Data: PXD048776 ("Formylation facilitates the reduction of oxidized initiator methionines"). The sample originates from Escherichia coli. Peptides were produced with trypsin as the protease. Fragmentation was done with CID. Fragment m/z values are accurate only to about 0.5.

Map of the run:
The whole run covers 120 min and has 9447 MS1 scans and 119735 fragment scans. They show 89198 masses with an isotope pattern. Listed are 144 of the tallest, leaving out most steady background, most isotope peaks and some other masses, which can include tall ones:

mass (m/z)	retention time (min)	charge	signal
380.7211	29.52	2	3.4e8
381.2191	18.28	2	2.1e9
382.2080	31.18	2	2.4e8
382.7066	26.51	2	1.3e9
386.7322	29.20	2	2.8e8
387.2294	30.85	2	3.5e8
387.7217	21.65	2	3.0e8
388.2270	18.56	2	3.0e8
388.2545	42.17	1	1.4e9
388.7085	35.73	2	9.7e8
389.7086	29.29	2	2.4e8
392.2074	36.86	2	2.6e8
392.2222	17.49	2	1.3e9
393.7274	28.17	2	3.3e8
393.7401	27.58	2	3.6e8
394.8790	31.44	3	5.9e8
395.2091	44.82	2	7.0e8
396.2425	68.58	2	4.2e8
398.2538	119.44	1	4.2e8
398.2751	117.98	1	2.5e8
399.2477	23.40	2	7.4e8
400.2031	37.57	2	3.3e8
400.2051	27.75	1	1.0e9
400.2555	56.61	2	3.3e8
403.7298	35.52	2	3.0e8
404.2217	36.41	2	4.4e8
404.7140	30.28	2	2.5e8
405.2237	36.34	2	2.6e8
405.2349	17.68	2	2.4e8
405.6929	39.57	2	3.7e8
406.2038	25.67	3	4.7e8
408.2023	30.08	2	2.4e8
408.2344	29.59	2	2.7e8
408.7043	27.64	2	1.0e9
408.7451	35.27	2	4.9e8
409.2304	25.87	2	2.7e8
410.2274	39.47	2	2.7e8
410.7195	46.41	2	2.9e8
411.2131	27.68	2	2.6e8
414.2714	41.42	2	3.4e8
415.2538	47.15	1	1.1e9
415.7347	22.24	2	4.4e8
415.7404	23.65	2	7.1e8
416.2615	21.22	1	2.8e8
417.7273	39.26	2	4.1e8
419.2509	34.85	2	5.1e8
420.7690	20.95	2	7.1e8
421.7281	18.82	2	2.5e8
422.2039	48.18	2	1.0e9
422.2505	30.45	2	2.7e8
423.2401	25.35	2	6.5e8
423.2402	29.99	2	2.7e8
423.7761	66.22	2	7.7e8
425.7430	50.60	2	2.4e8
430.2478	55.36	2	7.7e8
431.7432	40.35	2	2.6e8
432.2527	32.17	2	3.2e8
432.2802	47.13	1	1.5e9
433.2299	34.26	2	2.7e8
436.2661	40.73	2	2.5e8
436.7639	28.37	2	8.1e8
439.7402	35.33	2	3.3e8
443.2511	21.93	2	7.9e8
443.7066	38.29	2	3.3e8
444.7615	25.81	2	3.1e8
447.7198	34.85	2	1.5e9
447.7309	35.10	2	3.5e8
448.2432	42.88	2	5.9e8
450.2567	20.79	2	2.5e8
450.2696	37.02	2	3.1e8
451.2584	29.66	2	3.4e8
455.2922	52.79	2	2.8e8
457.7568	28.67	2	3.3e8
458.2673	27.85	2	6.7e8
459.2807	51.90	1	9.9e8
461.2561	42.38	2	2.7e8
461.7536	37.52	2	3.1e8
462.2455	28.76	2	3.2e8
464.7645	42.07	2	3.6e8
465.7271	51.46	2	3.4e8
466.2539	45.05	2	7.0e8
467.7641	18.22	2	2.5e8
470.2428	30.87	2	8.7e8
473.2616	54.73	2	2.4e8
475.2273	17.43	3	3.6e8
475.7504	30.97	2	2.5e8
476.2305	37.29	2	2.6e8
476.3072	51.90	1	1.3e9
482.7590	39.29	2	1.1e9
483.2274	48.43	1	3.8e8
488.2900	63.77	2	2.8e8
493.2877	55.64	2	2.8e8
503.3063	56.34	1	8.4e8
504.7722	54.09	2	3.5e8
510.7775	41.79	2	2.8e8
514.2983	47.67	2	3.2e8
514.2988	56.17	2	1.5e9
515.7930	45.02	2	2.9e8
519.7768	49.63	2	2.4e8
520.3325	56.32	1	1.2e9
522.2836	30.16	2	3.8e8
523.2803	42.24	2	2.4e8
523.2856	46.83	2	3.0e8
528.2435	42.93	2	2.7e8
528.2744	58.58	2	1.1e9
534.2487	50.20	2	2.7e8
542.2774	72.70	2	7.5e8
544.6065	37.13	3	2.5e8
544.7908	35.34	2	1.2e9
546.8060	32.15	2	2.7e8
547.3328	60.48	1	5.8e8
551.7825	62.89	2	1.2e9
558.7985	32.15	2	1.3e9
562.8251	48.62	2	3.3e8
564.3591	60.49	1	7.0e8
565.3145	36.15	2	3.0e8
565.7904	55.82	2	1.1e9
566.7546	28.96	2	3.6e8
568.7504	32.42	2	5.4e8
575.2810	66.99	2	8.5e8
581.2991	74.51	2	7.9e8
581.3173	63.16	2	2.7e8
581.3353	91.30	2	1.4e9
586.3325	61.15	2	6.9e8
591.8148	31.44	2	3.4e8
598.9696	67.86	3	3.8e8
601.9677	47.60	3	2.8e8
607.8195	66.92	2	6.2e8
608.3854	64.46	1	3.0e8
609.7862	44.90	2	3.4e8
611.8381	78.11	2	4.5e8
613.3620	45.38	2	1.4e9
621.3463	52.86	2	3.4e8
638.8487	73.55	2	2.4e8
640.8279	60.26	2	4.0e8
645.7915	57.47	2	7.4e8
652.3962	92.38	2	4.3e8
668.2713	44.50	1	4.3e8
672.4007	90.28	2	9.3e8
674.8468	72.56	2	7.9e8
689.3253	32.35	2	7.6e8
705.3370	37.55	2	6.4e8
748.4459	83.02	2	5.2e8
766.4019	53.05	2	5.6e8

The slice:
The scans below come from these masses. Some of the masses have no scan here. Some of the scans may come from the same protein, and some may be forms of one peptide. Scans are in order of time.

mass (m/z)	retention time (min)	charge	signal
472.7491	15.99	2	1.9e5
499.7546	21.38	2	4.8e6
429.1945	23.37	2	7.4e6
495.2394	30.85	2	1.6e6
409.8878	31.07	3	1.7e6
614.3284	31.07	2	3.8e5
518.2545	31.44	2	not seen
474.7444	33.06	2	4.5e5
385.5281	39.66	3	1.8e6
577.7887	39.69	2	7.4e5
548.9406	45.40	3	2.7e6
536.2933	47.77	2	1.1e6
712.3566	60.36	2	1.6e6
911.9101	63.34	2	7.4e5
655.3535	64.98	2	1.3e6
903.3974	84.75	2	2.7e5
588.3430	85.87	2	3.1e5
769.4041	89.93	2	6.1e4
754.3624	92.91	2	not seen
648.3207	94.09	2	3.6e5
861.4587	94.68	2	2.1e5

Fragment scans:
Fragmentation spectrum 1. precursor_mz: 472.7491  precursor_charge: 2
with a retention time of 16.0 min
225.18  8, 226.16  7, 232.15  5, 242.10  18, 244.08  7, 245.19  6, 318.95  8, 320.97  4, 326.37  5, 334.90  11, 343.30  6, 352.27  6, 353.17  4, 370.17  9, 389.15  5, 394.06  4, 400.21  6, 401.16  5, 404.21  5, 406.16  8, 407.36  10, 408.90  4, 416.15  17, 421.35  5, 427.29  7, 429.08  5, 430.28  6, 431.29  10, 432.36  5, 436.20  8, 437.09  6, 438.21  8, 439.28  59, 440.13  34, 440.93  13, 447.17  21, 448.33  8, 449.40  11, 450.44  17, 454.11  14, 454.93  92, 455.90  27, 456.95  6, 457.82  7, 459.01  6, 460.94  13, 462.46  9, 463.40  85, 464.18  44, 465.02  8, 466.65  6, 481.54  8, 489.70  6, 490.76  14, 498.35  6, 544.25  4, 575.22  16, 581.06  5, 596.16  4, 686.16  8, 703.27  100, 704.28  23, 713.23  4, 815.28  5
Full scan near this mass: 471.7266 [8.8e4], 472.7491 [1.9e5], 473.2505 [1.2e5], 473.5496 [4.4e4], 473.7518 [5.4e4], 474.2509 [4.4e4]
Fragment ions:
703.27,y6
463.40,precursor-H2O++
704.28,y6 isotope
447.17,y4
242.10,b2
416.15,y7++
575.22,y5
370.17,b3
225.18,b2-NH3
448.33,y4 isotope
498.35,b4
232.15,y2
429.08,y4-H2O
713.23,b6
Proposed sequence: LQQQSQGR (highly likely)
Protein: Uncharacterized protein YpfJ (ypfJ, P64431)

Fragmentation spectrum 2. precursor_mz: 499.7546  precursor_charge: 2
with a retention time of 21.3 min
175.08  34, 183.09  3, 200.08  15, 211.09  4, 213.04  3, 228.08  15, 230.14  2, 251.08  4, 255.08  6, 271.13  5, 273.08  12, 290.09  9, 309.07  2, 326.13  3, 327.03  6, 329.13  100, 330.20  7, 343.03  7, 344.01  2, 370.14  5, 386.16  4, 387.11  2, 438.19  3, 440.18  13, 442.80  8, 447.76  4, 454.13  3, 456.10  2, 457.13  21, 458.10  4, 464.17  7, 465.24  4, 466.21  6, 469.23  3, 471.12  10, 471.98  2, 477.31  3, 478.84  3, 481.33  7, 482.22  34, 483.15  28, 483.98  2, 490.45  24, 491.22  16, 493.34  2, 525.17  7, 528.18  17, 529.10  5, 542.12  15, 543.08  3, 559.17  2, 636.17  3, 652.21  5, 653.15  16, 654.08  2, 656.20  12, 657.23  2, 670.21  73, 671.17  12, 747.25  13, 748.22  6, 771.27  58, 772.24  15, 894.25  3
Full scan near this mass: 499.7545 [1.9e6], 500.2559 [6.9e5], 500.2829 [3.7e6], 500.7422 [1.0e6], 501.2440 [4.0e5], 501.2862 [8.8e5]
Fragment ions:
329.13,y3
670.21,b6
771.27,y7
175.08,y1
490.45,precursor-H2O++
457.13,y4
528.18,y5
653.15,b6-NH3
772.24,y7 isotope
542.12,b5
200.08,a2
228.08,b2
440.18,y4-NH3
656.20,y6
671.17,b6 isotope
471.12,b4
442.80,y8++
343.03,b3
525.17,b5-NH3
652.21,b6-H2O
529.10,y5 isotope
211.09,b2-NH3
458.10,y4 isotope
543.08,b5 isotope
454.13,b4-NH3
326.13,b3-NH3
657.23,y6 isotope
654.08,b6-NH3 isotope
471.98,b4 isotope
Proposed sequence: NLDQAQPGR (almost certain)
Protein: UPF0194 membrane protein YbhG (ybhG, P75777)

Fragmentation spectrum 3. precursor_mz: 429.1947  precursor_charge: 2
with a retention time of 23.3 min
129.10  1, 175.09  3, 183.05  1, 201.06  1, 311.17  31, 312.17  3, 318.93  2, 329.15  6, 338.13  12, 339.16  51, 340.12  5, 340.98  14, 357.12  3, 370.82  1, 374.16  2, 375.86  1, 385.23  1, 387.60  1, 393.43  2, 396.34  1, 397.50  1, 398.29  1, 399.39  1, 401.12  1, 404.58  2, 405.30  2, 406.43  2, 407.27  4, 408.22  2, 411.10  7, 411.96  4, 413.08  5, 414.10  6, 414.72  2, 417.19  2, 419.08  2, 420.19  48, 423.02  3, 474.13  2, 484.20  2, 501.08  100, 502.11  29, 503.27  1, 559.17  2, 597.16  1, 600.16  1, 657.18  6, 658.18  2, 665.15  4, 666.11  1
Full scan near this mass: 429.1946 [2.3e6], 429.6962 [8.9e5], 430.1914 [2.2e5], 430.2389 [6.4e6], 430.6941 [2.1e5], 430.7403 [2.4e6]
Fragment ions:
501.08,y3
339.16,b4-H2O
420.19,precursor-H2O++
502.11,y3 isotope
338.13,y2
657.18,y5
665.15,b6-H2O
175.09,y1
357.12,b4
658.18,y5 isotope
484.20,y3-NH3
666.11,b6-H2O isotope
Proposed sequence: EAGVYM[+31.9898]R (highly likely)
Protein: Large ribosomal subunit protein uL10 (rplJ, P0A7J5)

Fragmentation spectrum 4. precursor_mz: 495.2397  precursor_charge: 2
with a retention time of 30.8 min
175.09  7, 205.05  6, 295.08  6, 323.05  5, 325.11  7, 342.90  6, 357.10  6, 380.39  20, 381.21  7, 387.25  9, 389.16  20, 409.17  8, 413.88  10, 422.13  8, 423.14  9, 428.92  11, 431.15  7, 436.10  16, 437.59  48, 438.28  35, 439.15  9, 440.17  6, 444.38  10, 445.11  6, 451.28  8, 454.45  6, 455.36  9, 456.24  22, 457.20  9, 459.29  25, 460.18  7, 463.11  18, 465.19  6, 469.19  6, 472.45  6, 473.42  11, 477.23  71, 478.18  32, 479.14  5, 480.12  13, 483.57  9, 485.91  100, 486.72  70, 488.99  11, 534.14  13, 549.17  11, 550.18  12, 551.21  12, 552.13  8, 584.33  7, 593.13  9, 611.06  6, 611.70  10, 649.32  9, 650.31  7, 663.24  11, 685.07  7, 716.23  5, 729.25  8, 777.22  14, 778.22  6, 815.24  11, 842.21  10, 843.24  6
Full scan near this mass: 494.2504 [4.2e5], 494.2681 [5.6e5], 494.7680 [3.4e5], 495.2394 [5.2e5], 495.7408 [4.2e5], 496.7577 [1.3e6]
Fragment ions:
485.91,precursor-H2O++
437.59,y7++
456.24,b4
389.16,y6++
777.22,y6
534.14,y4
815.24,b7
663.24,y5
387.25,y3
457.20,b4 isotope
175.09,y1
778.22,y6 isotope
716.23,b6
Proposed sequence: DPNEM[+15.9949]LVR (almost certain)
Protein: Ribosomal RNA small subunit methyltransferase G (rsmG, P0A6U7)

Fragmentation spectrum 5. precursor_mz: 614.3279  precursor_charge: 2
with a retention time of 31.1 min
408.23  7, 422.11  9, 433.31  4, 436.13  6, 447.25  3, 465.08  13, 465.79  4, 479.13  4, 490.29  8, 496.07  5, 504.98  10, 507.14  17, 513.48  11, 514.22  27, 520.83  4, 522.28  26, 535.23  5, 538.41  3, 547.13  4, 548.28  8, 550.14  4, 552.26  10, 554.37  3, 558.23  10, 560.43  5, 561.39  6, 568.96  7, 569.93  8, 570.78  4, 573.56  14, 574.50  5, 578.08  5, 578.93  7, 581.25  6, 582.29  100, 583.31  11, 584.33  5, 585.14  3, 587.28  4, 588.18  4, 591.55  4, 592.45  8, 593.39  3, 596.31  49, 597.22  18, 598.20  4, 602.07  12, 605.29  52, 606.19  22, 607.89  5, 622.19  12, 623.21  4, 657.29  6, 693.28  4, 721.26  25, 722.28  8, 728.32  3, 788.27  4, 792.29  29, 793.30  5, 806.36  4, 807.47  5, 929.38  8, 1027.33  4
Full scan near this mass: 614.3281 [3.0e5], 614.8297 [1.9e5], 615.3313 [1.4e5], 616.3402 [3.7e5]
Fragment ions:
605.29,precursor-H2O++
792.29,y8
522.28,y10++
721.26,y7
507.14,b5
465.08,y9++
622.19,y6
422.11,y4
929.38,y9
722.28,y7 isotope
436.13,b4
793.30,y8 isotope
535.23,y5
623.21,y6 isotope
806.36,b8
788.27,b8-H2O
693.28,b7
479.13,a5
Proposed sequence: ALNHAVSLGM[+15.9949]AK (almost certain)
Protein: 7-cyano-7-deazaguanine synthase (queC, P77756)

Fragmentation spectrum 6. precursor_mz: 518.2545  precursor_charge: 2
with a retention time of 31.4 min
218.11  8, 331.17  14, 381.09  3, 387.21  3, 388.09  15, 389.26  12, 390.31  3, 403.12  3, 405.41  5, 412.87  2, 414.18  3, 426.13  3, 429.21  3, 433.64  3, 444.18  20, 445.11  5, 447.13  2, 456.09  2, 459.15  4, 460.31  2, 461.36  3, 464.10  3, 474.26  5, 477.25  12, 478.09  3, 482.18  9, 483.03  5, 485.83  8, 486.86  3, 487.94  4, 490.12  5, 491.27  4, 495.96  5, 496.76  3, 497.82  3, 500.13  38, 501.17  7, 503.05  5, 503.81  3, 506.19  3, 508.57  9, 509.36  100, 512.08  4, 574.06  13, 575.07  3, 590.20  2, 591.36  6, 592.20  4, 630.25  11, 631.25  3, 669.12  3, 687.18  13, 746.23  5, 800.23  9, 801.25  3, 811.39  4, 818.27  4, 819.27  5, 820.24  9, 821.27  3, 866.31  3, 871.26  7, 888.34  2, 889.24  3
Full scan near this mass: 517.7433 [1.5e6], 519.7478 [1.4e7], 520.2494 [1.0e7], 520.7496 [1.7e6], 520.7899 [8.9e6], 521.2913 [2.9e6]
Fragment ions:
509.36,precursor-H2O++
444.18,y4
388.09,b3-H2O
331.17,y3
687.18,b6-H2O
574.06,b5-H2O
630.25,y6
800.23,b7-H2O
218.11,y2
871.26,b8-H2O
818.27,b7
631.25,y6 isotope
801.25,b7-H2O isotope
575.07,b5-H2O isotope
888.34,y8-H2O
Proposed sequence: EEM[+15.9949]GEILAK (almost certain)
Protein: Signal recognition particle receptor FtsY (ftsY, P10121)

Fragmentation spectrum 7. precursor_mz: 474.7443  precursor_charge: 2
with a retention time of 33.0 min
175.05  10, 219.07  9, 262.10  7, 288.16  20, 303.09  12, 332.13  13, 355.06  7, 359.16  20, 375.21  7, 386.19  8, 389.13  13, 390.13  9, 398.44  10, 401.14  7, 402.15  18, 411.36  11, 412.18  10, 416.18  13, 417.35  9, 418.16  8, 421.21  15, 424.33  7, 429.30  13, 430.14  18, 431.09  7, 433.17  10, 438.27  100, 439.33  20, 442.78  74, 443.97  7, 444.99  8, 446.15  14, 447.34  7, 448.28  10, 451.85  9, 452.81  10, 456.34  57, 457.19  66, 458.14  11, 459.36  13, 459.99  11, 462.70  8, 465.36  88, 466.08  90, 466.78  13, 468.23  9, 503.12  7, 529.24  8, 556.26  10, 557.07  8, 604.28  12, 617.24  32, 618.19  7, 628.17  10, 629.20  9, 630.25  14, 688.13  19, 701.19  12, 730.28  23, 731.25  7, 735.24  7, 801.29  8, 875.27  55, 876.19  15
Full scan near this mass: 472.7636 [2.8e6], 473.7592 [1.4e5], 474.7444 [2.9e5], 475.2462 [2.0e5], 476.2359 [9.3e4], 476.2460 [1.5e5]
Fragment ions:
466.08,precursor-H2O++
617.24,y5
730.28,y6
446.15,b4
332.13,b3
219.07,b2
801.29,y7
401.14,y7++
503.12,y4
731.25,y6 isotope
262.10,y2
618.19,y5 isotope
Proposed sequence: M[+15.9949]ALNLQDK (highly likely)
Protein: Large ribosomal subunit protein uL10 (rplJ, P0A7J5)

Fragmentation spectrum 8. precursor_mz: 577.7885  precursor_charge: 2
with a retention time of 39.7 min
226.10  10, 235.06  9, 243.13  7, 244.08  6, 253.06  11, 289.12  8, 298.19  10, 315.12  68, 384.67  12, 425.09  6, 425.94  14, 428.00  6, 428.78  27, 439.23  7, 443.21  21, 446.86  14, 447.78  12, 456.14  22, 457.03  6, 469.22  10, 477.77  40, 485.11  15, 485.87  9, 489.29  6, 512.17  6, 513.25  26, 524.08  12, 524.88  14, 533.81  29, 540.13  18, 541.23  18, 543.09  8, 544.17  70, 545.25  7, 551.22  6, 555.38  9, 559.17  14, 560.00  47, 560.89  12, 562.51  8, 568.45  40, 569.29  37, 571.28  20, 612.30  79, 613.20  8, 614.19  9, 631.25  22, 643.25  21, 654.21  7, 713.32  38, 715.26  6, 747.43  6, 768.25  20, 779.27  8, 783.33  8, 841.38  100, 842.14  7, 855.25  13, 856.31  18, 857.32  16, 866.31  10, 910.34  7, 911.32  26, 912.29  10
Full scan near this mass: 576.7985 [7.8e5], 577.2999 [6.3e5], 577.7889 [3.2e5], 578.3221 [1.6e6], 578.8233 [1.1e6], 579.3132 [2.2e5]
Fragment ions:
568.45,precursor-H2O++
477.77,y7++
631.25,y5
768.25,y6
524.08,b4
384.67,y6++
866.31,b7
289.12,y2
Proposed sequence: SLWHNVENR (almost certain)
Protein: Glucans biosynthesis protein D (mdoD, Q8X9V1)

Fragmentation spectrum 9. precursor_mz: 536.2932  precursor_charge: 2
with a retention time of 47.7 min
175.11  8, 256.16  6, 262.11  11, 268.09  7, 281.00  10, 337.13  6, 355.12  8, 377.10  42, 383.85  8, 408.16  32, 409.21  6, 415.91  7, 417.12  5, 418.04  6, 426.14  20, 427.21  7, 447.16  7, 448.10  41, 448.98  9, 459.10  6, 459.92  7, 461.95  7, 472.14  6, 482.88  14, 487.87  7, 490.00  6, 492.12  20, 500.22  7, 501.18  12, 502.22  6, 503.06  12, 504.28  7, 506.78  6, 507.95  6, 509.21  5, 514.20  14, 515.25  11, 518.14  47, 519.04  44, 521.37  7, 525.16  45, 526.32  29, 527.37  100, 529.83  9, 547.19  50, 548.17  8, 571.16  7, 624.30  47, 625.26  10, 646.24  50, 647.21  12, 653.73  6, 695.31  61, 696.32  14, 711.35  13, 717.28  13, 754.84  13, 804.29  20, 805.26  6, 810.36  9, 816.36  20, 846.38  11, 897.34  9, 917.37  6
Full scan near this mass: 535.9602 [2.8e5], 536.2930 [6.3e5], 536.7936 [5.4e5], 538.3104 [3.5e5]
Fragment ions:
527.37,precursor-H2O++
695.31,b8
646.24,y6
547.19,y5
624.30,b7
525.16,b6
377.10,y3
448.10,y4
408.16,b5-H2O
426.14,b5
804.29,y8
696.32,b8 isotope
717.28,y7
647.21,y6 isotope
262.11,y2
625.26,b7 isotope
897.34,b10
810.36,b9
448.98,y4 isotope
355.12,b4
548.17,y5 isotope
175.11,y1
427.21,b5 isotope
268.09,b3
917.37,y9
409.21,b5-H2O isotope
337.13,b4-H2O
805.26,y8 isotope
Proposed sequence: [+26.0157]-GALSAVVADSR (highly likely)
Protein: Large ribosomal subunit protein uL10 (rplJ, P0A7J5)

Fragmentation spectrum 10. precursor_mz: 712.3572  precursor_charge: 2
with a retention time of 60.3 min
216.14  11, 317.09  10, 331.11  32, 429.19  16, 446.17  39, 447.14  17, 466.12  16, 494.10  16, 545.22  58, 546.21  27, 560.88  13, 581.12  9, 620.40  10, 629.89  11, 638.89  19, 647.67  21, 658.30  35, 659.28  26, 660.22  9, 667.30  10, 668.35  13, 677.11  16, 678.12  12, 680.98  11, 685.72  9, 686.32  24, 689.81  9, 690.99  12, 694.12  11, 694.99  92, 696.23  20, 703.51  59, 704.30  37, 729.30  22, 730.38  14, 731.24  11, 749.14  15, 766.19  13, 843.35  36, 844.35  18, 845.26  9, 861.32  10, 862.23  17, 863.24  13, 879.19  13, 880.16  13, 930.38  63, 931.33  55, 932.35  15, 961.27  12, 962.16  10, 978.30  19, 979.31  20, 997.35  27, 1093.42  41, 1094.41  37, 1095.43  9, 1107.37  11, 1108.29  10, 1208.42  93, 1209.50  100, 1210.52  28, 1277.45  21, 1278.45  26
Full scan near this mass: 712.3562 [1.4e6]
Fragment ions:
1208.42,y11
694.99,b6
930.38,y9
703.51,precursor-H2O++
545.22,y5
1093.42,y10
446.17,y4
843.35,y8
658.30,y6
331.11,b3
546.21,y5 isotope
729.30,y7
1277.45,b12
978.30,b9
844.35,y8 isotope
862.23,b8-NH3
494.10,b4
677.11,b6-H2O
466.12,a4 or y9++
749.14,b7-NH3
730.38,y7 isotope
766.19,b7
879.19,b8
961.27,b9-NH3
1107.37,b10
861.32,b8-H2O
317.09,y3
962.16,b9-NH3 isotope
1108.29,b10 isotope
581.12,b5
Proposed sequence: SQDYSNAIVEAVK (almost certain)
Protein: Glutamate/aspartate import solute-binding protein (gltI, P37902)

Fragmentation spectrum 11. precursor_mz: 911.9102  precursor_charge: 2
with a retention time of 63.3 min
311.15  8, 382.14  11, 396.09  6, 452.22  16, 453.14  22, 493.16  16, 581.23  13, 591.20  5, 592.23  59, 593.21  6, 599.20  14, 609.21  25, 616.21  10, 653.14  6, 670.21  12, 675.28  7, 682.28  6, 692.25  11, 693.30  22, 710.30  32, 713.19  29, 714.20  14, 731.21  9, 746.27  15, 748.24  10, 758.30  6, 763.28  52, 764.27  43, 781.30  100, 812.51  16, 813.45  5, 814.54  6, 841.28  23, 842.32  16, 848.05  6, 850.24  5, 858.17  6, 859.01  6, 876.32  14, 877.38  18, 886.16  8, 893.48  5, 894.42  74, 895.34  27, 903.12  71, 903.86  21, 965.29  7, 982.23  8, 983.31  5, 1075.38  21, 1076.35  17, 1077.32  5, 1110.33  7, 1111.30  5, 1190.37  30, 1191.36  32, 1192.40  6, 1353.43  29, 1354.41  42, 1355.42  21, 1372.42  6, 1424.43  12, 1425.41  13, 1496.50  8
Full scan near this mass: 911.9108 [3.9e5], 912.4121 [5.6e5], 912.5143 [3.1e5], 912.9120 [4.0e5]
Fragment ions:
903.12,precursor-H2O++
1354.41,b12-NH3
1190.37,y9
1353.43,y10
713.19,y5
841.28,y6
453.14,b5-NH3
1355.42,b12-NH3 isotope
1075.38,y8
1076.35,y8 isotope
452.22,y3 or b5-H2O
812.51,y13++
842.32,y6 isotope
714.20,y5 isotope
599.20,y4
581.23,y4-H2O
1424.43,y11
382.14,b4-NH3
748.24,b7
616.21,b6-NH3
731.21,b7-NH3
982.23,b9
311.15,b3-NH3
1110.33,b10
965.29,b9-NH3
848.05,y14++
1111.30,b10 isotope
983.31,b9 isotope
Proposed sequence: QAQAAYDYAQNFYNR (almost certain)
Protein: UPF0194 membrane protein YbhG (ybhG, P75777)

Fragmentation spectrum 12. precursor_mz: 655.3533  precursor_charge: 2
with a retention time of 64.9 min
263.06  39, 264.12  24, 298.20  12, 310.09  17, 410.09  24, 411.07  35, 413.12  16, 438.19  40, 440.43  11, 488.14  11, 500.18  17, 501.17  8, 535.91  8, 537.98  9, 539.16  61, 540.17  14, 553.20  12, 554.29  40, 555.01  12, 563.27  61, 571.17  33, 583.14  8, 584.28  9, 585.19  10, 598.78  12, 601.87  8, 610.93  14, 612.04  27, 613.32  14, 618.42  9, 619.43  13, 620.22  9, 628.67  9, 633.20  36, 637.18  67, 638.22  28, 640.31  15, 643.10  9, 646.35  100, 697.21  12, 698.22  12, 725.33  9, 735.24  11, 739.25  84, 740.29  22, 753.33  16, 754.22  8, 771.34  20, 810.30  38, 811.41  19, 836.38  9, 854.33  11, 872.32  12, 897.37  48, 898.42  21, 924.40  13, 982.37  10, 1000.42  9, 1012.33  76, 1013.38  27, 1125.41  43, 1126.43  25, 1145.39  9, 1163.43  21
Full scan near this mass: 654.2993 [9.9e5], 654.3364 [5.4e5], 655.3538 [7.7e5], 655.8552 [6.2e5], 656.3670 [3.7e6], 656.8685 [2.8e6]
Fragment ions:
646.35,precursor-H2O++
739.25,y7
1012.33,y10
563.27,y11++
539.16,y5
897.37,y9
1125.41,y11
438.19,y4
810.30,y8
571.17,b6
1013.38,y10 isotope
1126.43,y11 isotope
740.29,y7 isotope
898.42,y9 isotope
1163.43,b12
771.34,b8
811.41,y8 isotope
310.09,y2
500.18,b5
413.12,b4
753.33,b8-H2O
540.17,y5 isotope
872.32,b9
298.20,b3
553.20,b6-H2O
854.33,b9-H2O
982.37,b11-H2O
1145.39,b12-H2O
1000.42,b11
754.22,b8-H2O isotope
Proposed sequence: ALLDSASITGAYK (almost certain)
Protein: Glucans biosynthesis protein D (mdoD, Q8X9V1)

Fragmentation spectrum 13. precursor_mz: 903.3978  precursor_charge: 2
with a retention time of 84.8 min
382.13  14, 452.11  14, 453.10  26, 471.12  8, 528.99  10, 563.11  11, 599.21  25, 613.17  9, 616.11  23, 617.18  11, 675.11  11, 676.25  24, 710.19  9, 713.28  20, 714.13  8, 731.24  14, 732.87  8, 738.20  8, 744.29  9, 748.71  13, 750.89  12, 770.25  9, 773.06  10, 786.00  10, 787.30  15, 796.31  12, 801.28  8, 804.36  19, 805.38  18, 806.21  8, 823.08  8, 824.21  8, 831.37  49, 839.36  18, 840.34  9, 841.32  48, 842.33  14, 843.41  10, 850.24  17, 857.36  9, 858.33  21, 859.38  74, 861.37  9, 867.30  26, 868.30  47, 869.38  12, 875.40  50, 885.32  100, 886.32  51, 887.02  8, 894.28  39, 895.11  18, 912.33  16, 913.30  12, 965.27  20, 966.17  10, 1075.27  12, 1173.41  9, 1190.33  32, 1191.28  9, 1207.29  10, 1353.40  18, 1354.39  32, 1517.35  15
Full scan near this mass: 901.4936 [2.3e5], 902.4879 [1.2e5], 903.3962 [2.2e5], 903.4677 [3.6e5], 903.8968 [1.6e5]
Compared with scan 11, the neutral mass is about 17.02 Da lighter. Recurring here: that scan's y4, y5, y6, y9 and y10. Shifted by that mass: that scan's b7 to 731.24, b9 to 965.27.
Fragment ions:
841.32,y6
1190.33,y9
1354.39,b12
453.10,b5
599.21,y4
616.11,b6
713.28,y5
965.27,b9
1353.40,y10
912.33,y7
731.24,b7
382.13,b4
452.11,y3
842.33,y6 isotope
1075.27,y8 or b10-H2O
913.30,y7 isotope
617.18,b6 isotope
966.17,b9 isotope
1207.29,b11
1191.28,y9 isotope
1173.41,y9-NH3
Proposed sequence: [-17.0265]-QAQAAYDYAQNFYNR (almost certain)
Protein: UPF0194 membrane protein YbhG (ybhG, P75777)

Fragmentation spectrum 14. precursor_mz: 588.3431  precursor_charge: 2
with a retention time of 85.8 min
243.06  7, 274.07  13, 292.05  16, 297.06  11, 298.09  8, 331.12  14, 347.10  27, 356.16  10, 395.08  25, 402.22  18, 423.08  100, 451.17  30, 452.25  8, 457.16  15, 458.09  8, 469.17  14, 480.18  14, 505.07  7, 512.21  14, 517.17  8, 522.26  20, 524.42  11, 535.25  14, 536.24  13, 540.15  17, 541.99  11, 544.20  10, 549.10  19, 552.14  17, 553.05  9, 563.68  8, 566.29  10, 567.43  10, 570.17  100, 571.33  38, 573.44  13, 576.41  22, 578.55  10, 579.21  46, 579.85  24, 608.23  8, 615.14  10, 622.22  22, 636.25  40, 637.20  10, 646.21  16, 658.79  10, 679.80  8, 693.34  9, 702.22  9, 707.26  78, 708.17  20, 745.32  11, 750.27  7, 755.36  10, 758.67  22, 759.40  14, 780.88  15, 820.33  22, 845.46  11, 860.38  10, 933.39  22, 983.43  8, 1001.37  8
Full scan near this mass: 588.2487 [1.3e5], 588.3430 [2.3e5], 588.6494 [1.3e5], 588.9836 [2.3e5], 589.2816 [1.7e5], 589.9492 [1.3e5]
Fragment ions:
707.26,y7
579.21,precursor-H2O++
636.25,y6
451.17,b4-H2O
933.39,y9
820.33,y8
708.17,y7 isotope
522.26,b5-H2O
549.10,y5
402.22,y4
540.15,b5
469.17,b4
331.12,y3
274.07,y2
845.46,b8
637.20,y6 isotope
356.16,b3
983.43,b10-H2O
1001.37,b10
452.25,b4-H2O isotope
243.06,b2
Proposed sequence: EILIASFAGVR (almost certain)
Protein: Uncharacterized Na(+)/H(+) exchanger YjcE (yjcE, P32703)

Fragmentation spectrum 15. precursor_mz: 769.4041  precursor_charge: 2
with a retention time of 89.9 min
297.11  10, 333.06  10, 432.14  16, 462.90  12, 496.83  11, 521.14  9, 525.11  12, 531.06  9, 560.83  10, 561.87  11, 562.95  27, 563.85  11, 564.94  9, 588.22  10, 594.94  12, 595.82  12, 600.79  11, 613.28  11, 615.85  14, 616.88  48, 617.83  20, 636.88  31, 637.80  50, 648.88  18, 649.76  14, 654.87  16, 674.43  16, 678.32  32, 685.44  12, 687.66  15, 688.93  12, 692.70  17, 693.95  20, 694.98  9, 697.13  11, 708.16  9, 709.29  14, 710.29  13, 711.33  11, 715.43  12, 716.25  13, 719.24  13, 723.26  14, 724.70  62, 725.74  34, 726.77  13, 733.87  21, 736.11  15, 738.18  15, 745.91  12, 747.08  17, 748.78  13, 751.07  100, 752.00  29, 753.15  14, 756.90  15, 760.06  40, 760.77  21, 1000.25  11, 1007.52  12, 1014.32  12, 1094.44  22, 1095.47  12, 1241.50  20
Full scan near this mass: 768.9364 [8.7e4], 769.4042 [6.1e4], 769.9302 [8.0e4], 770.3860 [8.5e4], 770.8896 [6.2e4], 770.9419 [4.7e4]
Fragment ions:
760.06,precursor-H2O++
678.32,y6
1094.44,y10
1241.50,y11
432.14,y4
719.24,a7
1095.47,y10 isotope
1007.52,y9
333.06,y3
297.11,b3
531.06,b5 or y5
Proposed sequence: [+26.0157]-QAAFSDTIFVVGTR (highly likely)
Protein: Glutamate/aspartate import solute-binding protein (gltI, P37902)

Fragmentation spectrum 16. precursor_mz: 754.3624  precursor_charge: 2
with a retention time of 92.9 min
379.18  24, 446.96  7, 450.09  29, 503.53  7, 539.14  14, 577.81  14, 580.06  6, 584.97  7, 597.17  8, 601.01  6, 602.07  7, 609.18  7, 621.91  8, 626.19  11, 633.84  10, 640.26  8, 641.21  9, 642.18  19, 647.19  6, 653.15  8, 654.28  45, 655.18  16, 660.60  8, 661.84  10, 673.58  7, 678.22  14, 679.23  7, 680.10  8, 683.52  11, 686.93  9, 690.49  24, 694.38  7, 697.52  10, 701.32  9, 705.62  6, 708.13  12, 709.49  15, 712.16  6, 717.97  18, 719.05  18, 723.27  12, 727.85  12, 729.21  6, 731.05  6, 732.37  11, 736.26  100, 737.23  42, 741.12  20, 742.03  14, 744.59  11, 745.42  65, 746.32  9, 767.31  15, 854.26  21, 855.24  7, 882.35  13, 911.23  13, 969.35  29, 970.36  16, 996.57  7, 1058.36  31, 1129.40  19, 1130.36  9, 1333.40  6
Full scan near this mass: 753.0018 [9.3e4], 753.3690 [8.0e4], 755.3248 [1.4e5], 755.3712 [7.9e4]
Fragment ions:
745.42,precursor-H2O++
654.28,y6
1058.36,b10
450.09,y4
969.35,y9
379.18,y3
854.26,b8
741.12,b7
642.18,y12++
1129.40,b11
655.18,y6 isotope
970.36,y9 isotope
767.31,y7
577.81,y11++
539.14,b5
882.35,y8
911.23,b9
723.27,b7-H2O
626.19,b6
1130.36,b11 isotope
597.17,y5
855.24,b8 isotope
609.18,b6-NH3
1333.40,b13
Proposed sequence: [-17.0265]-QLEGQSDLGFAGFR (almost certain)
Protein: Glucans biosynthesis protein D (mdoD, Q8X9V1)

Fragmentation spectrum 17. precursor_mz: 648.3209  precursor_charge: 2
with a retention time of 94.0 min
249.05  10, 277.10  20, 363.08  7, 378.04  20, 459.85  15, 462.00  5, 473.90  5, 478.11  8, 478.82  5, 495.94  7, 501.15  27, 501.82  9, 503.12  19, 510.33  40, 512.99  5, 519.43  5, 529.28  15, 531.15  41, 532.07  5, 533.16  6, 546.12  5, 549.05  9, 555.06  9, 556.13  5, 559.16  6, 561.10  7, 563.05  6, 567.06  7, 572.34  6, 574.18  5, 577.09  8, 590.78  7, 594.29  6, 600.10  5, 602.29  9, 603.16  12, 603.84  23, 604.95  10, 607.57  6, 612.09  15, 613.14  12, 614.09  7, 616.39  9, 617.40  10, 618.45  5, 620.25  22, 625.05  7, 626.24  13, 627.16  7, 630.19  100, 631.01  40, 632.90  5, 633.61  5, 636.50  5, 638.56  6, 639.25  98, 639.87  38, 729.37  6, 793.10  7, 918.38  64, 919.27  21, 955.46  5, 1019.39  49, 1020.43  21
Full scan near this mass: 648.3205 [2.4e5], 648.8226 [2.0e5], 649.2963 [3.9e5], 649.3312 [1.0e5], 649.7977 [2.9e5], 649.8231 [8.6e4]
Fragment ions:
639.25,precursor-H2O++
918.38,y7
1019.39,y8
510.33,y8++
1020.43,y8 isotope
919.27,y7 isotope
277.10,b2
378.04,b3
459.85,y7++
249.05,a2
561.10,y4
Proposed sequence: FETPLM[+15.9949]WIDK (highly likely)
Protein: 7-cyano-7-deazaguanine synthase (queC, P77756)

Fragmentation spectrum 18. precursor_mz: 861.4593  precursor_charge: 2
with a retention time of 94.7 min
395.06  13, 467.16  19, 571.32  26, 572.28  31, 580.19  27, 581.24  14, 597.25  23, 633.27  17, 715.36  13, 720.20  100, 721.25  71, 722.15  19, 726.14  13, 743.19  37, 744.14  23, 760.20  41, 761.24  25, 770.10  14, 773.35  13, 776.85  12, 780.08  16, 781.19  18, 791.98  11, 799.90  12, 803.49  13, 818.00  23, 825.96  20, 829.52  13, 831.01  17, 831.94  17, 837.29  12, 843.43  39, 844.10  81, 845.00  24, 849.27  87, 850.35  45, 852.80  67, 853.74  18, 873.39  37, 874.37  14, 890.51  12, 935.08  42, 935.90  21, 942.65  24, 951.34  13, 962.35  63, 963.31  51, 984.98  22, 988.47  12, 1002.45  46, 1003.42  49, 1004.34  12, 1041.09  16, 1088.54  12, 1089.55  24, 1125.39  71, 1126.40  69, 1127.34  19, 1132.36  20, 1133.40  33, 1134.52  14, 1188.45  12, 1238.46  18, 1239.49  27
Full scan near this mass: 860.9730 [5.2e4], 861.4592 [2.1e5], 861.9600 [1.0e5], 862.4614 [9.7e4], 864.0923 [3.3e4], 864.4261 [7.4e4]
Fragment ions:
720.20,y6
849.27,y7
1125.39,y9
852.80,precursor-H2O++
962.35,y8
1002.45,b8
850.35,y7 isotope
760.20,b6
873.39,b7
743.19,b6-NH3
580.19,b5-NH3
761.24,b6 isotope
597.25,b5
744.14,b6-NH3 isotope
467.16,b4-NH3
1238.46,y10
874.37,b7 isotope
581.24,b5-NH3 isotope
395.06,y3
Proposed sequence: QIEILYIEPIDGYR (highly likely)
Protein: Glucans biosynthesis protein D (mdoD, Q8X9V1)

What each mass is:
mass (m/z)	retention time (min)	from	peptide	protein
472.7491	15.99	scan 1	LQQQSQGR	ypfJ
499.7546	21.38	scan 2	NLDQAQPGR	ybhG
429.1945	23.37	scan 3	EAGVYM[+31.9898]R	rplJ
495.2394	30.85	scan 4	DPNEM[+15.9949]LVR	rsmG
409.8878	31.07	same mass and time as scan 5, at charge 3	ALNHAVSLGM[+15.9949]AK	queC
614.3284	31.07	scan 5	ALNHAVSLGM[+15.9949]AK	queC
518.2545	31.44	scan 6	EEM[+15.9949]GEILAK	ftsY
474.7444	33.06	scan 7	M[+15.9949]ALNLQDK	rplJ
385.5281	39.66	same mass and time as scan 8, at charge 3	SLWHNVENR	mdoD
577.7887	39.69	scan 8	SLWHNVENR	mdoD
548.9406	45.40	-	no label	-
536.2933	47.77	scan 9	[+26.0157]-GALSAVVADSR	rplJ
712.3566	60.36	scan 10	SQDYSNAIVEAVK	gltI
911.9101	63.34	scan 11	QAQAAYDYAQNFYNR	ybhG
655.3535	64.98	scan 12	ALLDSASITGAYK	mdoD
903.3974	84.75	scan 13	[-17.0265]-QAQAAYDYAQNFYNR	ybhG
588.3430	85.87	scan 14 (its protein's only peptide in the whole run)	EILIASFAGVR	yjcE (rests on one peptide)
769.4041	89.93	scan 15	[+26.0157]-QAAFSDTIFVVGTR	gltI
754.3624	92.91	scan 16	[-17.0265]-QLEGQSDLGFAGFR	mdoD
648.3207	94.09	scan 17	FETPLM[+15.9949]WIDK	queC
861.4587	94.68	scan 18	QIEILYIEPIDGYR	mdoD

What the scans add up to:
- Scans 2, 11 and 13: 2 peptides of UPF0194 membrane protein YbhG (ybhG, P75777). These scans cover residues 119-133 and 251-259 of its 332 residues.
- Scans 3, 7 and 9: 3 peptides of Large ribosomal subunit protein uL10 (rplJ, P0A7J5). These scans cover residues 1-8, 21-31 and 47-53 of its 165 residues.
- Scans 5 and 17: 2 peptides of 7-cyano-7-deazaguanine synthase (queC, P77756). These scans cover residues 141-152 and 156-165 of its 231 residues.
- Scans 8, 12, 16 and 18: 4 peptides of Glucans biosynthesis protein D (mdoD, Q8X9V1). These scans cover residues 91-99, 149-162, 233-245 and 485-498 of its 551 residues.
- Scans 10 and 15: 2 peptides of Glutamate/aspartate import solute-binding protein (gltI, P37902). These scans cover residues 66-78 and 123-136 of its 302 residues.